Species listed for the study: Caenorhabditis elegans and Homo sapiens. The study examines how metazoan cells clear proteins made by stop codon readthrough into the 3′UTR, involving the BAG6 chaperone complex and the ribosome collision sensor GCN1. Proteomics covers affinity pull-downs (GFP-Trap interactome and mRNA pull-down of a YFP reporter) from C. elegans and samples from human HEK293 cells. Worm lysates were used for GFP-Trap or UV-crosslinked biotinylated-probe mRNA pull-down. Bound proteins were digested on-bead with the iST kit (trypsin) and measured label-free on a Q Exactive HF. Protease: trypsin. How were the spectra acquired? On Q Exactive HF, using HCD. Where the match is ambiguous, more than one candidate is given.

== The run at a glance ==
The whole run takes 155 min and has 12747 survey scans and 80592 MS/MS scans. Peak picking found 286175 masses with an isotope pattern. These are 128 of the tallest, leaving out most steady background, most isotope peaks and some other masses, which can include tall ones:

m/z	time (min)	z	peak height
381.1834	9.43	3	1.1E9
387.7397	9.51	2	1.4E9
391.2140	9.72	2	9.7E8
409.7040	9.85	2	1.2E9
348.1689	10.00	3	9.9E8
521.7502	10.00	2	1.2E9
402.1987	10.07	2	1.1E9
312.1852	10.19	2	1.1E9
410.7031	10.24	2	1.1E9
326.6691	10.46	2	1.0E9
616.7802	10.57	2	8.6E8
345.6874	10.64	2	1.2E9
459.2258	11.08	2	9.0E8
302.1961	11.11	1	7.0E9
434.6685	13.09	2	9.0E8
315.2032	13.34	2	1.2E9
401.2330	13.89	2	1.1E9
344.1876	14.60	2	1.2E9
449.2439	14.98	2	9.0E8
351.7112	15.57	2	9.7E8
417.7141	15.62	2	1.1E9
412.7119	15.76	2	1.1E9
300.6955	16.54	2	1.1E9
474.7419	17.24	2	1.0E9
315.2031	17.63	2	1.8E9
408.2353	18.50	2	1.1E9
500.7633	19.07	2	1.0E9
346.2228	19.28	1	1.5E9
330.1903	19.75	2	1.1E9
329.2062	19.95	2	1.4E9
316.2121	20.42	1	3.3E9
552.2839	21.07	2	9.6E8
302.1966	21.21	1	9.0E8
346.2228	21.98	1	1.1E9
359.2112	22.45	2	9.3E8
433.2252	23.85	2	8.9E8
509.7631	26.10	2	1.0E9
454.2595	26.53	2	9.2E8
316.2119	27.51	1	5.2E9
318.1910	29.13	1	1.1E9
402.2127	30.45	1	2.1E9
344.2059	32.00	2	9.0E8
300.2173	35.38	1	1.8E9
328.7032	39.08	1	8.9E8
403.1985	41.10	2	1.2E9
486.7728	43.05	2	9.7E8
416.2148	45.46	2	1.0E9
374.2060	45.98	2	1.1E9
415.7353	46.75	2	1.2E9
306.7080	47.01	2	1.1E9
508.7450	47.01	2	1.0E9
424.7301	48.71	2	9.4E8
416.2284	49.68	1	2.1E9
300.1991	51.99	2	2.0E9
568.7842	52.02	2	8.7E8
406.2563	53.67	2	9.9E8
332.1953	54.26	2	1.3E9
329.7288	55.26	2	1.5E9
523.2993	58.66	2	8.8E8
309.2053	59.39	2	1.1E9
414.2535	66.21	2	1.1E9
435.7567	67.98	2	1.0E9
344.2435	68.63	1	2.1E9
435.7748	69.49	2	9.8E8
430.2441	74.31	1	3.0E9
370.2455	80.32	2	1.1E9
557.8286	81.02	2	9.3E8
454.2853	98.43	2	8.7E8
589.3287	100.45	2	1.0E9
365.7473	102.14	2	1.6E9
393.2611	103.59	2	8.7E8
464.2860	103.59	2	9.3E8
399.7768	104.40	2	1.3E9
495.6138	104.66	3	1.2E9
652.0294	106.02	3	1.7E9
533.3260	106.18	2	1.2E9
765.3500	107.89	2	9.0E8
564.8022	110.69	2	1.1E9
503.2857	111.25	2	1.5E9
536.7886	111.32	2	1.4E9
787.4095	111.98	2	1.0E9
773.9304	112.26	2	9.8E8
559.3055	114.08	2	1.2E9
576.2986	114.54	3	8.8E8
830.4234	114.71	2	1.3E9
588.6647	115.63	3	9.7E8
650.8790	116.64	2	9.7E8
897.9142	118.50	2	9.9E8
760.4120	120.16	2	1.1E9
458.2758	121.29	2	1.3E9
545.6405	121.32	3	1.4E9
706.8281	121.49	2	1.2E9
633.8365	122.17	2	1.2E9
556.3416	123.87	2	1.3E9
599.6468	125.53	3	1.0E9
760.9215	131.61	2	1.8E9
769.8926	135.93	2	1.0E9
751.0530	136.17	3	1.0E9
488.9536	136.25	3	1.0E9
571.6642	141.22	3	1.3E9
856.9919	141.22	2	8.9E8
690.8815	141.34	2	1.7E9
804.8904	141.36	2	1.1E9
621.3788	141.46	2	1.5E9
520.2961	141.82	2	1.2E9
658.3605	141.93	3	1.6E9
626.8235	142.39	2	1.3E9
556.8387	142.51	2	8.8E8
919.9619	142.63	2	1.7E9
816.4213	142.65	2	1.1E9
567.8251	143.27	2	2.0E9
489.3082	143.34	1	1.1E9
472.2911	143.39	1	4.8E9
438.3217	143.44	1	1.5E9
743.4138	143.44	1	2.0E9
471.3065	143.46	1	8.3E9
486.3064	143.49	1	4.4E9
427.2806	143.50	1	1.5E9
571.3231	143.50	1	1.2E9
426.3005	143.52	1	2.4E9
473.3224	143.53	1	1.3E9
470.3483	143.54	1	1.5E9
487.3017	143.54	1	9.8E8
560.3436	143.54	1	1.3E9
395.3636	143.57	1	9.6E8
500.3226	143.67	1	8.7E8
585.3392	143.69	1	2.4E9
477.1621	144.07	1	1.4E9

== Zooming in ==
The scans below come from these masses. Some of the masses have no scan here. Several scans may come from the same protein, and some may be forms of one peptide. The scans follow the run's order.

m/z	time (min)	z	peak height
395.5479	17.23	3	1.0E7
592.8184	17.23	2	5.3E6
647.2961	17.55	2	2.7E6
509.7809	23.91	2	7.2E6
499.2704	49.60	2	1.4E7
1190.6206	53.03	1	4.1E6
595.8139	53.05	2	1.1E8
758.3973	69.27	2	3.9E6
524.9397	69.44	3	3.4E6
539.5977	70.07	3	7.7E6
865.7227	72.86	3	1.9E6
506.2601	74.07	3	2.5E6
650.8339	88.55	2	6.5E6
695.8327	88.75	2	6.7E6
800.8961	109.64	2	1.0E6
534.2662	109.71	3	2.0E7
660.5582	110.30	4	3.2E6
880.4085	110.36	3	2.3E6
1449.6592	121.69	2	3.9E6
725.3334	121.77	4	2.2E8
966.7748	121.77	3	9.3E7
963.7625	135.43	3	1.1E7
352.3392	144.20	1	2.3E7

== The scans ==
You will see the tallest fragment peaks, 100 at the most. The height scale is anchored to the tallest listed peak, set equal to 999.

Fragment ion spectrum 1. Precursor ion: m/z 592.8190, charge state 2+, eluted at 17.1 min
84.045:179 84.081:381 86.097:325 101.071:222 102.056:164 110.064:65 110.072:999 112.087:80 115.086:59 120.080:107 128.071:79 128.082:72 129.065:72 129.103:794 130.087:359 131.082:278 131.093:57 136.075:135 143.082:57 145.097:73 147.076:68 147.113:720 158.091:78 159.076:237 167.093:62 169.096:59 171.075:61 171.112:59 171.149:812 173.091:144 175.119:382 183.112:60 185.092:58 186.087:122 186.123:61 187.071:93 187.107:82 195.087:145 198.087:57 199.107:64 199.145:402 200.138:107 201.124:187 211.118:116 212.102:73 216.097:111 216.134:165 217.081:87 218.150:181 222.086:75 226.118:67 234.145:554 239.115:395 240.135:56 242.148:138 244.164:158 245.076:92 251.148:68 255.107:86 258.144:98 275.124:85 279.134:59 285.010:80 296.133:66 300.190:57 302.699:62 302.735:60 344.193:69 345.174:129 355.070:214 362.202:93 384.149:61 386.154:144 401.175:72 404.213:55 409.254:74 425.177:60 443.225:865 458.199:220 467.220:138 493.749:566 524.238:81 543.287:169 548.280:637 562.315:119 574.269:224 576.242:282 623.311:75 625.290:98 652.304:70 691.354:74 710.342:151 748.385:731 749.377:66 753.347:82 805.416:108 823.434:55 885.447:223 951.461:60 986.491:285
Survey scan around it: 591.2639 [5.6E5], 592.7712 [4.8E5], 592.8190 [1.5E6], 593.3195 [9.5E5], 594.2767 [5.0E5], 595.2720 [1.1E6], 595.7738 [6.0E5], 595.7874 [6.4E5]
Peak identities: y1 +K 147.113; y2 +S 234.145; y3 +Q 362.202; y5 +SL 562.315; y6 +E 691.354; y7 +G 748.385; y8 +H 885.447; y8++ 443.225; y9 +T 986.491; y9++ 493.749; y10++ +V 543.287; b2 +VV 199.145; b3 +T 300.190; b6 +HGE 623.311; b7 +S 710.342; b8 +L 823.434; y1-H2O 129.103; y1-NH3 130.087; y2-H2O 216.134; y3-H2O 344.193; y3-NH3 345.174; b8-H2O 805.416; a2 171.149; int(GE-CO) 159.076; int(HG-CO) 167.093; int(VT-H2O) 183.112; int(GE) 187.071; int(HG) 195.087; int(QS-H2O) 198.087; int(VT) 201.124; int(TH-CO) 211.118; int(QS) 216.097; int(ES) 217.081; int(TH) 239.115; int(LQ) 242.148; int(THGE) 425.177; imm. E-H2O 84.045; imm. K-NH3 84.081; imm. L/I 86.097; imm. Q 101.071; imm. E 102.056; imm. H 110.072
Likeliest peptide: VVTHGESLQSK (firm, 99%)

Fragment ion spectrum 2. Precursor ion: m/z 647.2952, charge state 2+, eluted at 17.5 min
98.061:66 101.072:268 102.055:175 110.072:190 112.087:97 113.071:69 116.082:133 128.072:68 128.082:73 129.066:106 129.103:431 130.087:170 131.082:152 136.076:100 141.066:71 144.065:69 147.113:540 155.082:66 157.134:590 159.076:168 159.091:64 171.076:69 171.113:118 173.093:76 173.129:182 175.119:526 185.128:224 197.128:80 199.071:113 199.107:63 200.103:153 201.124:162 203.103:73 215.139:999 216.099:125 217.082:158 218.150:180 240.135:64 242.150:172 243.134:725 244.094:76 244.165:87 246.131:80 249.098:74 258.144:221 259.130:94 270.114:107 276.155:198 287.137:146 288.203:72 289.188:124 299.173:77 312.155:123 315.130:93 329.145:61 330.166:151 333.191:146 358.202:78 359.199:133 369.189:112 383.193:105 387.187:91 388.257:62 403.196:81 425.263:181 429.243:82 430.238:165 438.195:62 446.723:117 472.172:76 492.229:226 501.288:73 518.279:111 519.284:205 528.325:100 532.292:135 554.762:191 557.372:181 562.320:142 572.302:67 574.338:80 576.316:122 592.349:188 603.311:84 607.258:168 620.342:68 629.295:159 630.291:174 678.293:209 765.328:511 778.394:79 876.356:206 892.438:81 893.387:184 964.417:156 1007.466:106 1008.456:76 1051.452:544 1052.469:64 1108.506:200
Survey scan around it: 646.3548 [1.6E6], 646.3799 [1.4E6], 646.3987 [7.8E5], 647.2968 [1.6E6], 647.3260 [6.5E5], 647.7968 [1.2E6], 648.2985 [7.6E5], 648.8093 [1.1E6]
Peak identities: y1 +K 147.113; y2 +E 276.155; y4 +SE 492.229; y5 +D 607.258; y6 +A 678.293; y7 +S 765.328; y8 +Q 893.387; y9 +A 964.417; y10 +S 1051.452; b2 +LE 243.134; b3 +S 330.166; y1-H2O 129.103; y1-NH3 130.087; y2-H2O 258.144; y2-NH3 259.130; y3-H2O 387.187; y8-NH3 876.356; y8-H2O++ 438.195; b3-H2O 312.155; b4-H2O 383.193; a2 215.139; int(SAQ) 287.137; imm. Q 101.072; imm. E 102.055
Likeliest peptide: LESAQSADSEEK (firm, 99%)

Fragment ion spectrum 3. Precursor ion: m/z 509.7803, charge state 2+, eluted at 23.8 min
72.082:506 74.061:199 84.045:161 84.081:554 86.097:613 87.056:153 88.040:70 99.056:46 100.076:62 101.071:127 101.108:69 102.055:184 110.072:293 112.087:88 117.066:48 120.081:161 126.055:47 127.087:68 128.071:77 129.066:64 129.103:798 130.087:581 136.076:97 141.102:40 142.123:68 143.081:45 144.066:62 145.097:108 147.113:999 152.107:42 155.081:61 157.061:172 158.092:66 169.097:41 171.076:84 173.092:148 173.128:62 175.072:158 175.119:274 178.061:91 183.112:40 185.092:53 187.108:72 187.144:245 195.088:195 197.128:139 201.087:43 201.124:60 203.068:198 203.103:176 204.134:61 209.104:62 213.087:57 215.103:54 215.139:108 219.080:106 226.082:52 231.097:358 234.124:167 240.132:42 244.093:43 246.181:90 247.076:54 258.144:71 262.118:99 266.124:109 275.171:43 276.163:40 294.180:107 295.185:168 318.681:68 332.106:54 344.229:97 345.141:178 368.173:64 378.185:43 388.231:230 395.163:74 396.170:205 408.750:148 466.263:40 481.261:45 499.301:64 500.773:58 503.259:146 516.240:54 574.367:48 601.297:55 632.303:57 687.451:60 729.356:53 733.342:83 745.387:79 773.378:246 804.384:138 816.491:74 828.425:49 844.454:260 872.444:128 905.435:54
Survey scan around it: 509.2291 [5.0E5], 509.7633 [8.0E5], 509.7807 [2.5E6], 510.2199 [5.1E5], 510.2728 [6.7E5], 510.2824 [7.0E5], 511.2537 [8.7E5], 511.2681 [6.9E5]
Peak identities: y1 +K 147.113; y2 +V 246.181; y5 +RAT 574.367; y6 +I 687.451; y6++ 344.229; y7 +E 816.491; y7++ 408.750; y8++ +D 466.263; b2 +SD 203.068; b3 +E 332.106; b5 +IR 601.297; b7 +AT 773.378; b8 +V 872.444; y1-H2O 129.103; y1-NH3 130.087; y4-NH3++ 201.124; b7-H2O++ 378.185; a2 175.072; a7 745.387; a8 844.454; precursor-H2O++ 500.773; imm. V 72.082; imm. T 74.061; imm. E-H2O 84.045; imm. K-NH3 84.081; imm. L/I 86.097; imm. D 88.040; imm. K 101.108; imm. E 102.055; imm. R-NH3 112.087
Likeliest peptide: SDEIRATVK (firm, 99%)

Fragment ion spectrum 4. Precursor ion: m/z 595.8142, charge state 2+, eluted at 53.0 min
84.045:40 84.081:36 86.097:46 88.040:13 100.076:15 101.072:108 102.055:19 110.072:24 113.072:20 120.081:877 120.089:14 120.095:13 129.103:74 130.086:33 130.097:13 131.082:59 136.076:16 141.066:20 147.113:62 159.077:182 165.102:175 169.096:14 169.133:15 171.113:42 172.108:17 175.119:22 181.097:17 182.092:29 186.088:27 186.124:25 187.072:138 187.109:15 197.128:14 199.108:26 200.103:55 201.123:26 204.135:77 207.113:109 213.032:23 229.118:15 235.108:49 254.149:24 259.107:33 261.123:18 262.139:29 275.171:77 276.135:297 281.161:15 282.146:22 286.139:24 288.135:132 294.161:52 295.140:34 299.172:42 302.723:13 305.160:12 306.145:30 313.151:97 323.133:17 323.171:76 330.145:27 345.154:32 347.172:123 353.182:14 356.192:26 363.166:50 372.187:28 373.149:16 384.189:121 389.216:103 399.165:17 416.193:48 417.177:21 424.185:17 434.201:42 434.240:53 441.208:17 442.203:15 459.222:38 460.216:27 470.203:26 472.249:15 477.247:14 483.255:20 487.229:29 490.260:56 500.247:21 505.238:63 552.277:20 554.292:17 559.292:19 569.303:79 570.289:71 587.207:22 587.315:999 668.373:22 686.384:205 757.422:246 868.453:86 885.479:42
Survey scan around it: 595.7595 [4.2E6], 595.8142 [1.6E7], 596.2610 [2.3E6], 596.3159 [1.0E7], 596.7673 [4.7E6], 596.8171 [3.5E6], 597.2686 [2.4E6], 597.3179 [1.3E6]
Peak identities: y1 +K 147.113; y2 +G 204.135; y3 +A 275.171; y4 +N 389.216; y5 +T 490.260; y6 +P 587.315; y6++ 294.161; y7 +V 686.384; y8 +A 757.422; y9 +Q 885.479; b2 +AS 159.077; b3 +F 306.145; b4 +Q 434.201; b5 +A 505.238; y1-H2O 129.103; y1-NH3 130.086; y2-H2O 186.124; y2-NH3 187.109; y4-NH3 372.187; y5-H2O 472.249; y6-H2O 569.303; y6-NH3 570.289; y7-H2O 668.373; y9-NH3 868.453; y9-H2O++ 434.240; b2-H2O 141.066; b3-H2O 288.135; b4-H2O 416.193; b4-NH3 417.177; b5-H2O 487.229; a2 131.082; a5 477.247; int(VP-CO) 169.133; int(AV) 171.113; int(QA-CO) 172.108; int(PT-H2O) 181.097; int(NA) 186.088; int(VP) 197.128; int(PT) 199.108; int(QA) 200.103; int(SF-CO) 207.113; int(SF) 235.108; int(FQ) 276.135; int(PTN-H2O) 295.140; int(QAV) 299.172; int(PTN) 313.151; int(SFQ-H2O) 345.154; int(FQA) 347.172; int(SFQ) 363.166; int(PTNA) 384.189; int(PTNAG) 441.208; imm. Q-NH3 84.045; imm. K-NH3 84.081; imm. Q 101.072; imm. F 120.081
Likeliest peptide: ASFQAVPTNAGK (firm, 99%)

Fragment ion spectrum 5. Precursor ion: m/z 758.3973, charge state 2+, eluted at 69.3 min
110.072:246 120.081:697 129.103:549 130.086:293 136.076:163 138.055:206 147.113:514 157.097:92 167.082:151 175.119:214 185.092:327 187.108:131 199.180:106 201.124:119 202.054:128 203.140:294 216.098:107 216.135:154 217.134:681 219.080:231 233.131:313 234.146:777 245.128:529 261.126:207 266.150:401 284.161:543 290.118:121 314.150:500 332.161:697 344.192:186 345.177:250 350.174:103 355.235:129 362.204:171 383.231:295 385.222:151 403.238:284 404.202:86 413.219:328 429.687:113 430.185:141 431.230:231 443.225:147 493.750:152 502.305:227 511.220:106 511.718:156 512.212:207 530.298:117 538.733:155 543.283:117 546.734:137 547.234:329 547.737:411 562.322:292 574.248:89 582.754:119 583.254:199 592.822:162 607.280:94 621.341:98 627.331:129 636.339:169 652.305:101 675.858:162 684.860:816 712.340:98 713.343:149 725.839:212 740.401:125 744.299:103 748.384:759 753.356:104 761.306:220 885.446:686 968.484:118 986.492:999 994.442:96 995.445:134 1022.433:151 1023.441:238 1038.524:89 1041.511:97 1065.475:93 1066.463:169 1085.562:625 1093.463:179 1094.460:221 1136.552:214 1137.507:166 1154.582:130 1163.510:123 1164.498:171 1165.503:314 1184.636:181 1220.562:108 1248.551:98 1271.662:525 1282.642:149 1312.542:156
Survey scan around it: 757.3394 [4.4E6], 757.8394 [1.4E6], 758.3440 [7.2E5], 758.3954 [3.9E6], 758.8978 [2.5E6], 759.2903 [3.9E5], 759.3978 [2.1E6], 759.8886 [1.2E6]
Against scan 1, this peptide measures about 331.16 Da heavier. Recurring here: scan 1's y3, y5, y7, y8, y8++, y9, y9++ and y10++. Moved by the same mass: scan 1's b2 to 530.298 (b5 here), b7 to 1041.511 (b10 here), b8 to 1154.582 (b11 here).
Peak identities: y1 +K 147.113; y2 +S 234.146; y3 +Q 362.204; y5 +SL 562.322; y7 +GE 748.384; y8 +H 885.446; y8++ 443.225; y9 +T 986.492; y9++ 493.750; y10 +V 1085.562; y10++ 543.283; y11 +V 1184.636; y11++ 592.822; y12 +S 1271.662; y12++ 636.339; y13++ +P 684.860; b2 +FP 245.128; b3 +S 332.161; b4 +V 431.230; b5 +V 530.298; b8++ +THG 413.219; b10 +ES 1041.511; b11 +L 1154.582; b12 +Q 1282.642; y1-H2O 129.103; y1-NH3 130.086; y2-H2O 216.135; y3-H2O 344.192; y3-NH3 345.177; y9-H2O 968.484; y12-H2O++ 627.331; y13-H2O++ 675.858; b3-H2O 314.150; a2 217.134; a4 403.238; a5 502.305; int(PS-CO) 157.097; int(PS-H2O) 167.082; int(PS) 185.092; int(SV) 187.108; int(VT) 201.124; int(QS) 216.098; int(PSV-H2O) 266.150; int(PSV) 284.161; int(PSVV) 383.231; int(PSVVTH) 621.341; imm. H 110.072; imm. F 120.081
Likeliest peptide: FPSVVTHGESLQSK (firm, 99%)

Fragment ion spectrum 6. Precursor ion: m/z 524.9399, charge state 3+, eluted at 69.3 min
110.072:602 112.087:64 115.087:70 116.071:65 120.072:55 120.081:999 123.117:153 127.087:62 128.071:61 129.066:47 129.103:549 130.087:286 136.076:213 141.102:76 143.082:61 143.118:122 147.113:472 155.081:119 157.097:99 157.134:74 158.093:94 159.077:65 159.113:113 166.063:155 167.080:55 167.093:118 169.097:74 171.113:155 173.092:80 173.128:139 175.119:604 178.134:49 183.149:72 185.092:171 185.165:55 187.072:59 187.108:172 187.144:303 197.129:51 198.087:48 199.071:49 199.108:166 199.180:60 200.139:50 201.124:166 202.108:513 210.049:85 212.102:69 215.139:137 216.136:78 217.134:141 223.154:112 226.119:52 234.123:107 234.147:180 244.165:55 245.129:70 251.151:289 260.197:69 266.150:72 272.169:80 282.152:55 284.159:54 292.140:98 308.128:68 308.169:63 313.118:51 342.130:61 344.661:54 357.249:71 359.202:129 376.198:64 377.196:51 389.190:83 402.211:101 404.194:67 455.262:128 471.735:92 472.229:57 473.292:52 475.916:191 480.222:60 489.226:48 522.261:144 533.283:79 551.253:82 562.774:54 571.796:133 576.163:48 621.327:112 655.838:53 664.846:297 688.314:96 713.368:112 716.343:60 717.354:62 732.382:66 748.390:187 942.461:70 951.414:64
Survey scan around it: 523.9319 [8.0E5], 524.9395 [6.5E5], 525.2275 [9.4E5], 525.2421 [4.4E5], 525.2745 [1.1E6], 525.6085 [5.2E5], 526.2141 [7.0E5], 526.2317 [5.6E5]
Relative to scan 5, the neutral mass is about 57.02 Da heavier. The peaks in common include scan 5's b2, y1, y2 and y7. Moved by the same mass, divided by the ion's charge: scan 5's y8 to 942.461, y8++ to 471.735, y9++ to 522.261, y10++ to 571.796, y11++ to 621.327.
Peak identities: y1 +K 147.113; y2 +S 234.147; y7 748.390; y8 +H[Carbamidomethyl] 942.461; y8++ 471.735; y9++ +T 522.261; y10++ +V 571.796; y11++ +V 621.327; y12++ +S 664.846; y13++ +P 713.368; y13+++ 475.916; b2 +FP 245.129; y1-H2O 129.103; y1-NH3 130.087; y2-H2O 216.136; y3-NH3++ 173.092; y12-H2O++ 655.838; a2 217.134; int(PSV-H2O) 266.150; int(PSV) 284.159; imm. H 110.072; imm. F 120.081
Likeliest peptide: FPSVVTH[Carbamidomethyl]GESLQSK (fair, 75%); none of these (speculative, 25%)

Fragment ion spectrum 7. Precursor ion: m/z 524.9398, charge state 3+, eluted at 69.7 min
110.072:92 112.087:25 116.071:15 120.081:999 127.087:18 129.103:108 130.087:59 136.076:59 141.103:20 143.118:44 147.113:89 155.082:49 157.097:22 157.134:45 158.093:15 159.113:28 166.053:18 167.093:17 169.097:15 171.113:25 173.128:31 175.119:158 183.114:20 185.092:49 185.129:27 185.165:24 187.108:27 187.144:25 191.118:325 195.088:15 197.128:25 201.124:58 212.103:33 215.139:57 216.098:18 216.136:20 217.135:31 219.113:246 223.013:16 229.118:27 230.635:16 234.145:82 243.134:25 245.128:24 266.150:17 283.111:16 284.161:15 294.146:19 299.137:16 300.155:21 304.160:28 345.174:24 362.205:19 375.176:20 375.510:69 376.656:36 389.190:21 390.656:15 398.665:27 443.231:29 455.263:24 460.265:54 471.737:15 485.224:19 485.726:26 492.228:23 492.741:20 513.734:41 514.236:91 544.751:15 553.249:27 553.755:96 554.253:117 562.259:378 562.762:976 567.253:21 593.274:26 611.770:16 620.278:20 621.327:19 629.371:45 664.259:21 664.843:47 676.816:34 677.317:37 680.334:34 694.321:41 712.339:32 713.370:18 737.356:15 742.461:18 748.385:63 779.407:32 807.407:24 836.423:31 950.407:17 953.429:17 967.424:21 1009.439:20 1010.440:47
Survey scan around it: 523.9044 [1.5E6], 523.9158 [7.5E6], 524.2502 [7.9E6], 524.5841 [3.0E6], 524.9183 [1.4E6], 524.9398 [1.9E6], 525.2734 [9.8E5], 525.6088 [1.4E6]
Relative to scan 5, this peptide measures about 57.02 Da heavier. Recurring here: scan 5's b2, y1, y2, y3 and y7. Moved by the same mass, divided by the ion's charge: scan 5's y8++ to 471.737, y11++ to 621.327, y12++ to 664.843, y13++ to 713.370.
Peak identities: y1 +K 147.113; y2 +S 234.145; y3 +Q 362.205; y7 748.385; y8++ +H[Carbamidomethyl] 471.737; y11++ +VVT 621.327; y12++ +S 664.843; y13++ +P 713.370; b2 +FP 245.128; y1-H2O 129.103; y1-NH3 130.087; y2-H2O 216.136; y3-NH3 345.174; b7-H2O 807.407; a2 217.135; int(PSV-H2O) 266.150; int(PSV) 284.161; imm. H 110.072; imm. F 120.081
Likeliest peptide: FPSVVTH[Carbamidomethyl]GESLQSK (fair, 70%); none of these (speculative, 30%)

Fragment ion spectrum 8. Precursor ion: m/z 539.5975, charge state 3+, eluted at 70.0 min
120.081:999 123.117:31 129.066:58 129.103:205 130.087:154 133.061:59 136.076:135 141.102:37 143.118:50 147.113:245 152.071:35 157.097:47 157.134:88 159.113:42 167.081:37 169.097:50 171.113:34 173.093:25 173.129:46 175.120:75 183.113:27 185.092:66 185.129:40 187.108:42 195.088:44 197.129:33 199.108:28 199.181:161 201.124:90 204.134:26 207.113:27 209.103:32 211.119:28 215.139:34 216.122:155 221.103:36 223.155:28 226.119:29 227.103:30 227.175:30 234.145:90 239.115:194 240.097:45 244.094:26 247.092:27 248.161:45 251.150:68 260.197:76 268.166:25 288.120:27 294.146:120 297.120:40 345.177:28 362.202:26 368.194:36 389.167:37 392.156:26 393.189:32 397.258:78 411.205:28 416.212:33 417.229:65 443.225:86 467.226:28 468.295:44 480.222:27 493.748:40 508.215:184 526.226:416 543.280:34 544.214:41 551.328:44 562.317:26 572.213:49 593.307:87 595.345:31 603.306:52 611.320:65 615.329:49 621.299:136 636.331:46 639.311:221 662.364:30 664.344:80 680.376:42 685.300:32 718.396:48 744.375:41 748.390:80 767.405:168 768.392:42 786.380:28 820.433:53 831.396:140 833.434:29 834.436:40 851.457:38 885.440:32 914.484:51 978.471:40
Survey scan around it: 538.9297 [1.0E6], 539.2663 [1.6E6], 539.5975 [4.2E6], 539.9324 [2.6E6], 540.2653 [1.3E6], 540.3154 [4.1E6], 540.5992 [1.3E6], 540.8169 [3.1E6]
Peak identities: y1 +K 147.113; y2 +I 260.197; y3 +H 397.258; y4 +A 468.295; y5 +M[Oxidation] 615.329; y6 +E 744.375; y7 +S 831.396; y7++ 416.212; y8 +F 978.471; b2 +HT 239.115; b4 +TA 411.205; b5 +D 526.226; b6 +I 639.311; b7 +F 786.380; y1-H2O 129.103; y1-NH3 130.087; y5-CH4SO 551.328; y6-CH4SO 680.376; y7-CH4SO 767.405; b2-H2O 221.103; b4-H2O 393.189; b5-H2O 508.215; b6-H2O 621.299; a2 211.119; a6 611.320; int(TA) 173.093; int(AH) 209.103; int(HI-CO) 223.155; int(HI) 251.150; int(TAD) 288.120; int(TTAD) 389.167; imm. F 120.081
Likeliest peptide: HTTADIFSEM[Oxidation]AHIK (firm, 99%)

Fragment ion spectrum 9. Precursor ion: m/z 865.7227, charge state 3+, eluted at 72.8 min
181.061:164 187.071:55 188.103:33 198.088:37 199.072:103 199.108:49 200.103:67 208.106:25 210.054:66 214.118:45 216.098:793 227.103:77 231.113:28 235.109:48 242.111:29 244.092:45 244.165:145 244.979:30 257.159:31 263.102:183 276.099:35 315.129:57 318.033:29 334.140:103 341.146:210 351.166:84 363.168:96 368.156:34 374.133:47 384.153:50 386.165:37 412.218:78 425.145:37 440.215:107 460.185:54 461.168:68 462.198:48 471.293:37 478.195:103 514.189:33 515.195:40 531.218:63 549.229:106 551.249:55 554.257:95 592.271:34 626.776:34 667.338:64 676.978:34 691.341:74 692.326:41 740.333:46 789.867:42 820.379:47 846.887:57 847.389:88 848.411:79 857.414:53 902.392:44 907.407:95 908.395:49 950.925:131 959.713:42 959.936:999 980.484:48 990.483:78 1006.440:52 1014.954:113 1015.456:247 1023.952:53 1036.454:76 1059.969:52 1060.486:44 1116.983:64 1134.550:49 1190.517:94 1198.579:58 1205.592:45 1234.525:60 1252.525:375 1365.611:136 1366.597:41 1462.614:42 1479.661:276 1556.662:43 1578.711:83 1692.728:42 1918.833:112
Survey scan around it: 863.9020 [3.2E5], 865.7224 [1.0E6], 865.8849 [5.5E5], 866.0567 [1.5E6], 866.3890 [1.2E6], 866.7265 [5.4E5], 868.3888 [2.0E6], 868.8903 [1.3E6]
Peak identities: y6 691.341; y7 +E 820.379; y8 +S 907.407; y9 +E 1036.454; y11 +SE 1252.525; y11++ 626.776; y12 +I 1365.611; y13 +N 1479.661; y13++ 740.333; y14 +V 1578.711; y14++ 789.867; y15++ +N 846.887; y17++ +PE 959.936; y18++ +Q 1023.952; y21++ +FDA 1190.517; b2 +SQ 216.098; b3 +F 363.168; b4 +D 478.195; b5 +A 549.229; b20++ 1116.983; y11-H2O 1234.525; y13-NH3 1462.614; y16-H2O++ 902.392; y17-H2O++ 950.925; y18-H2O++ 1014.954; y18-NH3++ 1015.456; b2-H2O 198.088; b2-NH3 199.072; b4-H2O 460.185; b4-NH3 461.168; b5-H2O 531.218; a2 188.103; int(DA) 187.071; int(PE-CO) 199.108; int(AQ) 200.103; int(NV) 214.118; int(PE) 227.103; int(FD-CO) 235.109; int(EN) 244.092; int(FD) 263.102; int(DAQ) 315.129; int(FDA) 334.140; int(PEN) 341.146; int(PENV) 440.215; int(QFDA) 462.198; int(PENVN) 554.257; int(PENVNI) 667.338; y15++ 13C 847.389
Likeliest peptide: SQFDAQPENVNISEESEGRDSEK (firm, 99%)

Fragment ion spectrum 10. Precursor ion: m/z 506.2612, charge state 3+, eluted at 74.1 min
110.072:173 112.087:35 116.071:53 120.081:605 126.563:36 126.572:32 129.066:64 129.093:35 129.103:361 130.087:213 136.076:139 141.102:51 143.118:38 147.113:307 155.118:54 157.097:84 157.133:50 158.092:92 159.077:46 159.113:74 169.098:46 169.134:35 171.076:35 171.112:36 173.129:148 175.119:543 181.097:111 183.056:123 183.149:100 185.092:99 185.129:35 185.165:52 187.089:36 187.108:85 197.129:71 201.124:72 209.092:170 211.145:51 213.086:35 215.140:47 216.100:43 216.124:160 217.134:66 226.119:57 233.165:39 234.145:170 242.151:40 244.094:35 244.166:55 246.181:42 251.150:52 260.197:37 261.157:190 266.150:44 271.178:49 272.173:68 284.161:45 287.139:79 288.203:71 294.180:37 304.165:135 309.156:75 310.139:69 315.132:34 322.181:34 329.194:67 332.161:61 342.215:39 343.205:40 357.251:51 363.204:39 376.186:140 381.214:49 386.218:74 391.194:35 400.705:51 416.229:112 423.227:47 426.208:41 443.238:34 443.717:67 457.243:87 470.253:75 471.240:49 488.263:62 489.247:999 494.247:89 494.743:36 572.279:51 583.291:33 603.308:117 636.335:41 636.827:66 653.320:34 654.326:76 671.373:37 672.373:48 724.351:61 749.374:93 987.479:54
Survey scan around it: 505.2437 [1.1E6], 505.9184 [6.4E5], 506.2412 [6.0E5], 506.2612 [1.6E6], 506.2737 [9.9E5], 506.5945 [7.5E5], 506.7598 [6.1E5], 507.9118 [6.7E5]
Relative to scan 5, the neutral mass is about 0.98 Da heavier. Shared peaks include scan 5's b3, y1 and y2. Moved by the same mass, divided by the ion's charge: that scan's y7 to 749.374, y8++ to 443.717, y9 to 987.479, y9++ to 494.247, y12++ to 636.827.
Peak identities: y1 +K 147.113; y2 +S 234.145; y7 749.374; y8++ +H 443.717; y9 +T 987.479; y9++ 494.247; y12++ +SVV 636.827; b3 +FPS 332.161; y1-H2O 129.103; y1-NH3 130.087; a2 217.134; a3 304.165; int(PSV-H2O) 266.150; int(PSV) 284.161; imm. H 110.072; imm. F 120.081
Likeliest peptide: FPSVVTHGESLQ[Deamidated]SK (good, 95%)

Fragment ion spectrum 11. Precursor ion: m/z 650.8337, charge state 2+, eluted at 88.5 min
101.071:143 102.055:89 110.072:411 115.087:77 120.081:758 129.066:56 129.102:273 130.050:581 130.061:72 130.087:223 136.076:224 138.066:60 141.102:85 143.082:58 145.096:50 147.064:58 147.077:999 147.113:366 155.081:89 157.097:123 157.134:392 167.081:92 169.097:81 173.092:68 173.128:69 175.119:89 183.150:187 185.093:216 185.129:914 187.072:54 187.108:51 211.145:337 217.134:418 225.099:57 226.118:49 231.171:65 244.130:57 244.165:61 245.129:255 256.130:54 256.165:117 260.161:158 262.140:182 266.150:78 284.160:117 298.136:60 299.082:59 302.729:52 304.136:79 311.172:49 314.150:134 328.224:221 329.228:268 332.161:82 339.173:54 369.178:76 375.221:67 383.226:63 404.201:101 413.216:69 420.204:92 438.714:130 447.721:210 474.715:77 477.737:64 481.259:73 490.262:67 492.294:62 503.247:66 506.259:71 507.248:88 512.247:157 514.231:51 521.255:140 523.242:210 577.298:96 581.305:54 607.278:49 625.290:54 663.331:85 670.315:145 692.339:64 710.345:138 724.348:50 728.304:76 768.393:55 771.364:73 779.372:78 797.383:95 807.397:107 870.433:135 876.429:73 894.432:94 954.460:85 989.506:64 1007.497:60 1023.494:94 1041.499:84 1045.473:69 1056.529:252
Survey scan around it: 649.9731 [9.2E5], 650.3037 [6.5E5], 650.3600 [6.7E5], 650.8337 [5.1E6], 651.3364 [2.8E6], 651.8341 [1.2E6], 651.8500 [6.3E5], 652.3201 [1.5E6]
Against scan 5, this peptide measures about 215.13 Da lighter. Recurring here: that scan's b2, b3, b8++ and b10. Moved by the same mass: that scan's y3 to 147.077 (y1 here), y8 to 670.315 (y6 here), y9 to 771.364 (y7 here), y10 to 870.433 (y8 here), y12 to 1056.529 (y10 here).
Peak identities: y1 +Q 147.077; y2 +L 260.161; y6 670.315; y7 +T 771.364; y8 +V 870.433; y10 +SV 1056.529; y11++ +P 577.298; b2 +FP 245.129; b3 +S 332.161; b8++ 413.216; b9 +E 954.460; b9++ 477.737; b10 +S 1041.499; b10++ 521.255; y1-H2O 129.066; y1-NH3 130.050; b3-H2O 314.150; b10-H2O 1023.494; b10-H2O++ 512.247; a2 217.134; int(PSV-H2O) 266.150; int(PSV) 284.160; int(PSVV) 383.226; imm. Q 101.071; imm. E 102.055; imm. H 110.072; imm. F 120.081
Likeliest peptide: FPSVVTHGESLQ (firm, 99%)

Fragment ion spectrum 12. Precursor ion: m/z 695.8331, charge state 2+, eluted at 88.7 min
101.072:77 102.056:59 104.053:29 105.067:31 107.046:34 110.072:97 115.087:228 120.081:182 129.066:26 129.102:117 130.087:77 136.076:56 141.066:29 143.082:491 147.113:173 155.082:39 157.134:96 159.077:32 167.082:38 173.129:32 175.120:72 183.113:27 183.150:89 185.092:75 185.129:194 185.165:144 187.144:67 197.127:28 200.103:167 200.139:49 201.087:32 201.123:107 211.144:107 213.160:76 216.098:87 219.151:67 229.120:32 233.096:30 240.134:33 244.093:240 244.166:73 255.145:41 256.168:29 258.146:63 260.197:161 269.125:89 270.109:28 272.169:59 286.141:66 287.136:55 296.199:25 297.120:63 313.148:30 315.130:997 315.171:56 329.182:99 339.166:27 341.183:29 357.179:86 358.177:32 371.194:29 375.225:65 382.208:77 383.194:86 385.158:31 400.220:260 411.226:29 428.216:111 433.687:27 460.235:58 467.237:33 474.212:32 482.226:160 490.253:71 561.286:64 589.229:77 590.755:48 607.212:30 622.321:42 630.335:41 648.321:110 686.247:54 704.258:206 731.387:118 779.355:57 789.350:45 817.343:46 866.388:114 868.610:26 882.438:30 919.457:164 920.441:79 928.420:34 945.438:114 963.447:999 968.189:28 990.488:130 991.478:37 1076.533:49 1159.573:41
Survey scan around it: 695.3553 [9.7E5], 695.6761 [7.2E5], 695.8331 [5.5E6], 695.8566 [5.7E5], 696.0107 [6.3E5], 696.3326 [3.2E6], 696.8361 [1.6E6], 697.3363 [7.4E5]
Peak identities: y1 +K 147.113; y2 +L 260.197; y3 +D 375.225; y4 +D 490.253; y5 +A 561.286; y6 +S 648.321; y7 +M 779.355; y8 +S 866.388; y9 +P 963.447; y9++ 482.226; y10 +I 1076.533; b2 +AA 143.082; b3 +G 200.103; b4 +D 315.130; b5 +I 428.216; y1-H2O 129.102; y1-NH3 130.087; y9-H2O 945.438; b4-H2O 297.120; a2 115.087; a4 287.136; a5 400.220; int(AG-CO) 101.072; int(AG) 129.066; int(SA-H2O) 141.066; int(SA) 159.077; int(PS-H2O) 167.082; int(IP-CO) 183.150; int(PS) 185.092; int(DI-CO) 201.123; int(IP) 211.144; int(DI) 229.120; int(AGD) 244.093; int(GDI) 286.141; int(AGDI) 357.179; int(GDIP) 383.194; int(PSMSAD) 589.229; imm. M 104.053
Likeliest peptide: AAGDIPSMSADDLK (firm, 99%)

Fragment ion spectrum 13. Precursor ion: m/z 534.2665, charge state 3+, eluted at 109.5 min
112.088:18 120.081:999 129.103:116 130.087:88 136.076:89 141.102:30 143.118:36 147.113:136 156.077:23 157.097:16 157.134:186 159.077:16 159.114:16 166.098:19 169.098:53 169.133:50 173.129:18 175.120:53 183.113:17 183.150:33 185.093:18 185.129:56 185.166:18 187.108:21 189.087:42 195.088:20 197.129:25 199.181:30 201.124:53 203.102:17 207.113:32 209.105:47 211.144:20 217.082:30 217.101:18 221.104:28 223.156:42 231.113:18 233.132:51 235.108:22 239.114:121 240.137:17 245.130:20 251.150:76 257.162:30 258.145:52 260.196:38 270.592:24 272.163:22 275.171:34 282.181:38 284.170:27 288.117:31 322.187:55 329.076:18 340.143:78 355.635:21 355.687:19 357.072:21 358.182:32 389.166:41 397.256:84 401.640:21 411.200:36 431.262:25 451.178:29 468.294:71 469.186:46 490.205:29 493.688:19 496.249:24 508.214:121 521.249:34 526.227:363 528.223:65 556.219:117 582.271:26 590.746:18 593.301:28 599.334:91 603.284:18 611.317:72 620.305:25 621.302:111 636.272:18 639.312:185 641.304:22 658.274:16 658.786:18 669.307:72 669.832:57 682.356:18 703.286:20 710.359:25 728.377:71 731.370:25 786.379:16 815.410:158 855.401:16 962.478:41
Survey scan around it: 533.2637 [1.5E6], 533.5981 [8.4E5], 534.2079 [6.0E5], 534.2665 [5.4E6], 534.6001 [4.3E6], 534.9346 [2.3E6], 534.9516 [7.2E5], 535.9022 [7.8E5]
Compared with scan 8, the neutral mass is about 15.99 Da lighter. Recurring here: that scan's b4, b5, b6, b7, y1, y2, y3 and y4. Shifted by that mass: that scan's y5 to 599.334, y6 to 728.377, y7 to 815.410, y8 to 962.478.
Peak identities: y1 +K 147.113; y2 +I 260.196; y3 +H 397.256; y4 +A 468.294; y5 +M 599.334; y6 +E 728.377; y7 +S 815.410; y8 +F 962.478; b2 +HT 239.114; b4 +TA 411.200; b5 +D 526.227; b6 +I 639.312; b7 +F 786.379; y1-H2O 129.103; y1-NH3 130.087; y6-H2O++ 355.687; b2-H2O 221.104; b5-H2O 508.214; b6-H2O 621.302; b8-H2O 855.401; a6 611.317; int(TT-H2O) 185.093; int(SE-CO) 189.087; int(TT) 203.102; int(FS-CO) 207.113; int(AH) 209.105; int(SE) 217.082; int(HI-CO) 223.156; int(FS) 235.108; int(HI) 251.150; int(TAD) 288.117; int(AHI) 322.187; int(MAH) 340.143; int(TTAD) 389.166; int(EMAH) 469.186; imm. F 120.081
Likeliest peptide: HTTADIFSEMAHIK (firm, 99%)

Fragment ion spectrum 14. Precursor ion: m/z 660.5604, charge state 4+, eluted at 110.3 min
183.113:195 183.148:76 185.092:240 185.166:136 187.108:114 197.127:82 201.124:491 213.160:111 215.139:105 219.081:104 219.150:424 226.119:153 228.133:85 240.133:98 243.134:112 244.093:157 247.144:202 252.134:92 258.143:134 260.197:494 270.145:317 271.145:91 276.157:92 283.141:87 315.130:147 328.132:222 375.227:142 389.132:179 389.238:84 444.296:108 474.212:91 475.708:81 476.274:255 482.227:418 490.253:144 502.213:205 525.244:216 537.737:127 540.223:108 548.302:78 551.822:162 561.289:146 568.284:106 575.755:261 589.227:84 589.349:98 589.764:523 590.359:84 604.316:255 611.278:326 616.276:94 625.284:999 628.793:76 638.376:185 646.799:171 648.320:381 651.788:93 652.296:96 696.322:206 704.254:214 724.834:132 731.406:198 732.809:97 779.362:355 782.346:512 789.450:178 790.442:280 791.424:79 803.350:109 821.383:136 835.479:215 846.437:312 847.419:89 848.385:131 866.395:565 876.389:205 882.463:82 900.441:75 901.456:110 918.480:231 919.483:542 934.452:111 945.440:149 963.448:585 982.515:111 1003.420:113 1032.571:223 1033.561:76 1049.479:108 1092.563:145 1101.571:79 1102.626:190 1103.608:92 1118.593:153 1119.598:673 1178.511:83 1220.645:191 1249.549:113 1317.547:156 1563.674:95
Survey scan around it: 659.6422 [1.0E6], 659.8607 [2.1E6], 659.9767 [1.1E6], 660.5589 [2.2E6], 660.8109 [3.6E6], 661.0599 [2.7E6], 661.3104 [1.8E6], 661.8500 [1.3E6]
Compared with scan 12, this peptide measures about 1248.56 Da heavier. The peaks in common include scan 12's y3, y4, y5, y6, y7, y8, y9 and y9++. Shifted by that mass: scan 12's b4 to 1563.674 (b15 here).
Peak identities: y2 +LK 260.197; y3 +D 375.227; y4 +D 490.253; y5 +A 561.289; y6 +S 648.320; y7 +M 779.362; y8 +S 866.395; y9 +P 963.448; y9++ 482.227; b2 +VF 247.144; b8 934.452; b9 +D 1049.479; b9++ 525.244; b10++ +E 589.764; b11 +A 1249.549; b11++ 625.284; b13++ +AA 696.322; b14++ +G 724.834; b15 +D 1563.674; b15++ 782.346; y8-H2O 848.385; y9-H2O 945.440; b7-H2O 803.350; b11-H2O++ 616.276; b12-NH3++ 652.296; a2 219.150; int(AGD) 244.093; int(AAGD) 315.130; int(SADD) 389.132; int(PSMSAD) 589.227
Likeliest peptide: VFGDQHHLDEAAAGDIPSMSADDLK (firm, 99%)

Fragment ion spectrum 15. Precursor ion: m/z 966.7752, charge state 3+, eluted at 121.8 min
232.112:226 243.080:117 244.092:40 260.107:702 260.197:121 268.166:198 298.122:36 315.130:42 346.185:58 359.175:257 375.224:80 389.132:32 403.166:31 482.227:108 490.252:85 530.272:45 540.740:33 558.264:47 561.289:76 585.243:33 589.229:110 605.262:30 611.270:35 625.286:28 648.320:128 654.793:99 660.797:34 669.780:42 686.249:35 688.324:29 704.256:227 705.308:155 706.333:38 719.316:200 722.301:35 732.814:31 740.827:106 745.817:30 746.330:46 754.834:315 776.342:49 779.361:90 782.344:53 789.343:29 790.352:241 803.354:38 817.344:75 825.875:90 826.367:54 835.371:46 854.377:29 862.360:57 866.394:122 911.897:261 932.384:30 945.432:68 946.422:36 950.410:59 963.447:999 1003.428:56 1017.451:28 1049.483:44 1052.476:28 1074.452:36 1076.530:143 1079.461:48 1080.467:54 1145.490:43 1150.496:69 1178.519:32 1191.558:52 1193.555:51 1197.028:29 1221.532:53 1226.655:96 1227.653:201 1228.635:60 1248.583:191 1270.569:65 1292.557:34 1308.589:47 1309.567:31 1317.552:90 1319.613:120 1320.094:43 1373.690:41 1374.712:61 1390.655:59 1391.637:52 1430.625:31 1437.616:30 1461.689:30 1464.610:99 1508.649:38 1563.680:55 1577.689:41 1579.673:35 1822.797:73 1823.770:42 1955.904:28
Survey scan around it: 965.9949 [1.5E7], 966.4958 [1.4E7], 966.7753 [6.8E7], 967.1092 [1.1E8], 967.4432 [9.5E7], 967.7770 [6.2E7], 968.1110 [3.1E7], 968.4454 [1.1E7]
Against scan 14, this peptide measures about 259.09 Da heavier. Shared peaks include scan 14's y3, y4, y5, y6, y7, y8, y9 and y9++. Moved by the same mass, divided by the ion's charge: that scan's b8 to 1193.555 (b10 here), b9 to 1308.589 (b11 here), b9++ to 654.793 (b11++ here), b10++ to 719.316 (b12++ here), b11 to 1508.649 (b13 here).
Peak identities: y2 +LK 260.197; y3 +D 375.224; y4 +D 490.252; y5 +A 561.289; y6 +S 648.320; y7 +M 779.361; y8 +S 866.394; y9 +P 963.447; y9++ 482.227; y10 +I 1076.530; y11 +D 1191.558; y12 +G 1248.583; y13 +A 1319.613; y14 +A 1390.655; y15 +A 1461.689; y19 1955.904; y23++ 1197.028; y24++ +F 1270.569; b2 +VC[Carbamidomethyl] 260.107; b3 +V 359.175; b9 1080.467; b9++ 540.740; b10 +L 1193.555; b11 +D 1308.589; b11++ 654.793; b12 +E 1437.616; b12++ 719.316; b13 +A 1508.649; b13++ 754.834; b14++ +A 790.352; b15++ +A 825.875; b16++ +G 854.377; b17 +D 1822.797; b17++ 911.897; y9-H2O 945.432; y9-NH3 946.422; a2 232.112; a9 1052.476; int(DQ) 244.092; int(AAGD) 315.130; int(SADD) 389.132; int(PSMS) 403.166; int(PSMSAD) 589.229
Likeliest peptide: VC[Carbamidomethyl]VFGDQHHLDEAAAGDIPSMSADDLK (firm, 99%)

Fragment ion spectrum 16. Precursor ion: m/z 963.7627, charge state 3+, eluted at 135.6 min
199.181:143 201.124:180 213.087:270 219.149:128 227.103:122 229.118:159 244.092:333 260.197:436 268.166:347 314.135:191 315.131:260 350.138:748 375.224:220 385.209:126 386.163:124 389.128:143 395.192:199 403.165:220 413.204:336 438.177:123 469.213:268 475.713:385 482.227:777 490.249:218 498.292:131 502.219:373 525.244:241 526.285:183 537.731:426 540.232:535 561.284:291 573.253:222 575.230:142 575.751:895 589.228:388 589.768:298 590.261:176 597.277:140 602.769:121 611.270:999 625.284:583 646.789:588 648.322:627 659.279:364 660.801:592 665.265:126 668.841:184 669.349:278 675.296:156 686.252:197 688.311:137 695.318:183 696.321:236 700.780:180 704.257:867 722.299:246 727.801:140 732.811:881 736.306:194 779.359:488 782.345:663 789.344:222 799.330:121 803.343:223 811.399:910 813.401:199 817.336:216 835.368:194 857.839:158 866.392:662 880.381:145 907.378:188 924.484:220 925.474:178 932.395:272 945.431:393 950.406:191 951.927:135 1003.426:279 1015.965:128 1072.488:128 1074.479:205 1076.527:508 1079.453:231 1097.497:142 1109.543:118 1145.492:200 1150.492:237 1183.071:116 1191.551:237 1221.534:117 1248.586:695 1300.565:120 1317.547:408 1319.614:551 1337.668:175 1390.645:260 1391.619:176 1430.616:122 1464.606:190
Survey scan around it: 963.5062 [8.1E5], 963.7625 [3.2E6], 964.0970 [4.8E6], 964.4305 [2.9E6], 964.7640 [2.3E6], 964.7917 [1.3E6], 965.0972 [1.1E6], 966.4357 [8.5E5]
Against scan 15, the neutral mass is about 9.04 Da lighter. The peaks in common include scan 15's y7, y8, y9++, y10, y11, y12, y13 and y14. Shifted by that mass, divided by the ion's charge: that scan's b3 to 350.138, b17++ to 907.378.
Peak identities: y2 +LK 260.197; y3 +D 375.224; y4 +D 490.249; y5 +A 561.284; y6 +S 648.322; y7 +M 779.359; y8 +S 866.392; y9++ +P 482.227; y10 +I 1076.527; y11 +D 1191.551; y12 +G 1248.586; y13 +A 1319.614; y14 +A 1390.645; b3 +VC[Trioxidation]V 350.138; b17++ 907.378; y9-H2O 945.431; b19-H2O++ 1003.426; int(AGD) 244.092; int(AAGD) 315.131; int(SADD) 389.128; int(PSMS) 403.165; int(DIPS) 413.204; int(PSMSAD) 589.228
Likeliest peptide: VC[Trioxidation]VFGDQHHLDEAAAGDIPSMSADDLK (good, 85%); none of these (speculative, 15%)

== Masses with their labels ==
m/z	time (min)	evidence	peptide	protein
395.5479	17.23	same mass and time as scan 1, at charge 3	VVTHGESLQSK	rpl-10a
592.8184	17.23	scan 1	VVTHGESLQSK	rpl-10a
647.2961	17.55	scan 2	LESAQSADSEEK	AMPK1_CBM domain-containing protein (H2L049)
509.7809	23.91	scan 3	SDEIRATVK	rpl-10a
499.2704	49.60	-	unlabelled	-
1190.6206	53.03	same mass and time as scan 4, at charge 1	ASFQAVPTNAGK	kdp-1
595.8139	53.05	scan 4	ASFQAVPTNAGK	kdp-1
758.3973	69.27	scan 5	FPSVVTHGESLQSK	rpl-10a
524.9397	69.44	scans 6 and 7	FPSVVTH[Carbamidomethyl]GESLQSK (uncertain)	rpl-10a, if the peptide is right
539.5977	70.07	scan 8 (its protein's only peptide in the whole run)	HTTADIFSEM[Oxidation]AHIK	col-139 (rests on one peptide)
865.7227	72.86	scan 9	SQFDAQPENVNISEESEGRDSEK	AMPK1_CBM domain-containing protein (H2L049)
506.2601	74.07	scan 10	FPSVVTHGESLQ[Deamidated]SK	rpl-10a
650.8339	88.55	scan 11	FPSVVTHGESLQ	rpl-10a
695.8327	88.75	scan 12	AAGDIPSMSADDLK	rpl-10a
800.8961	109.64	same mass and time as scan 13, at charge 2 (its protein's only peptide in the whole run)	HTTADIFSEMAHIK	col-139 (rests on one peptide)
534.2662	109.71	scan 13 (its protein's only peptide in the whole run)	HTTADIFSEMAHIK	col-139 (rests on one peptide)
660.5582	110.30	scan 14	VFGDQHHLDEAAAGDIPSMSADDLK	rpl-10a
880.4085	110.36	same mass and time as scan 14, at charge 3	VFGDQHHLDEAAAGDIPSMSADDLK	rpl-10a
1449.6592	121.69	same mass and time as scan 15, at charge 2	VC[Carbamidomethyl]VFGDQHHLDEAAAGDIPSMSADDLK	rpl-10a
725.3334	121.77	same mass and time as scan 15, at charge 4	VC[Carbamidomethyl]VFGDQHHLDEAAAGDIPSMSADDLK	rpl-10a
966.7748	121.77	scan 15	VC[Carbamidomethyl]VFGDQHHLDEAAAGDIPSMSADDLK	rpl-10a
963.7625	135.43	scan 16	VC[Trioxidation]VFGDQHHLDEAAAGDIPSMSADDLK	rpl-10a
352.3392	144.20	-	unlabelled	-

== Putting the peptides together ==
- Scans 1, 3, 5, 10, 11, 12, 14, 15 and 16: 7 peptides of Large ribosomal subunit protein uL1 (rpl-10a, Q9N4I4). These scans cover residues 64-90 and 133-155 of its 216 residues. Scans 6 and 7 may belong here too.
- Scans 2 and 9: 2 peptides of AMPK1_CBM domain-containing protein (CELE_F46H5.7, H2L049). These scans cover residues 144-166 and 208-219 of its 578 residues.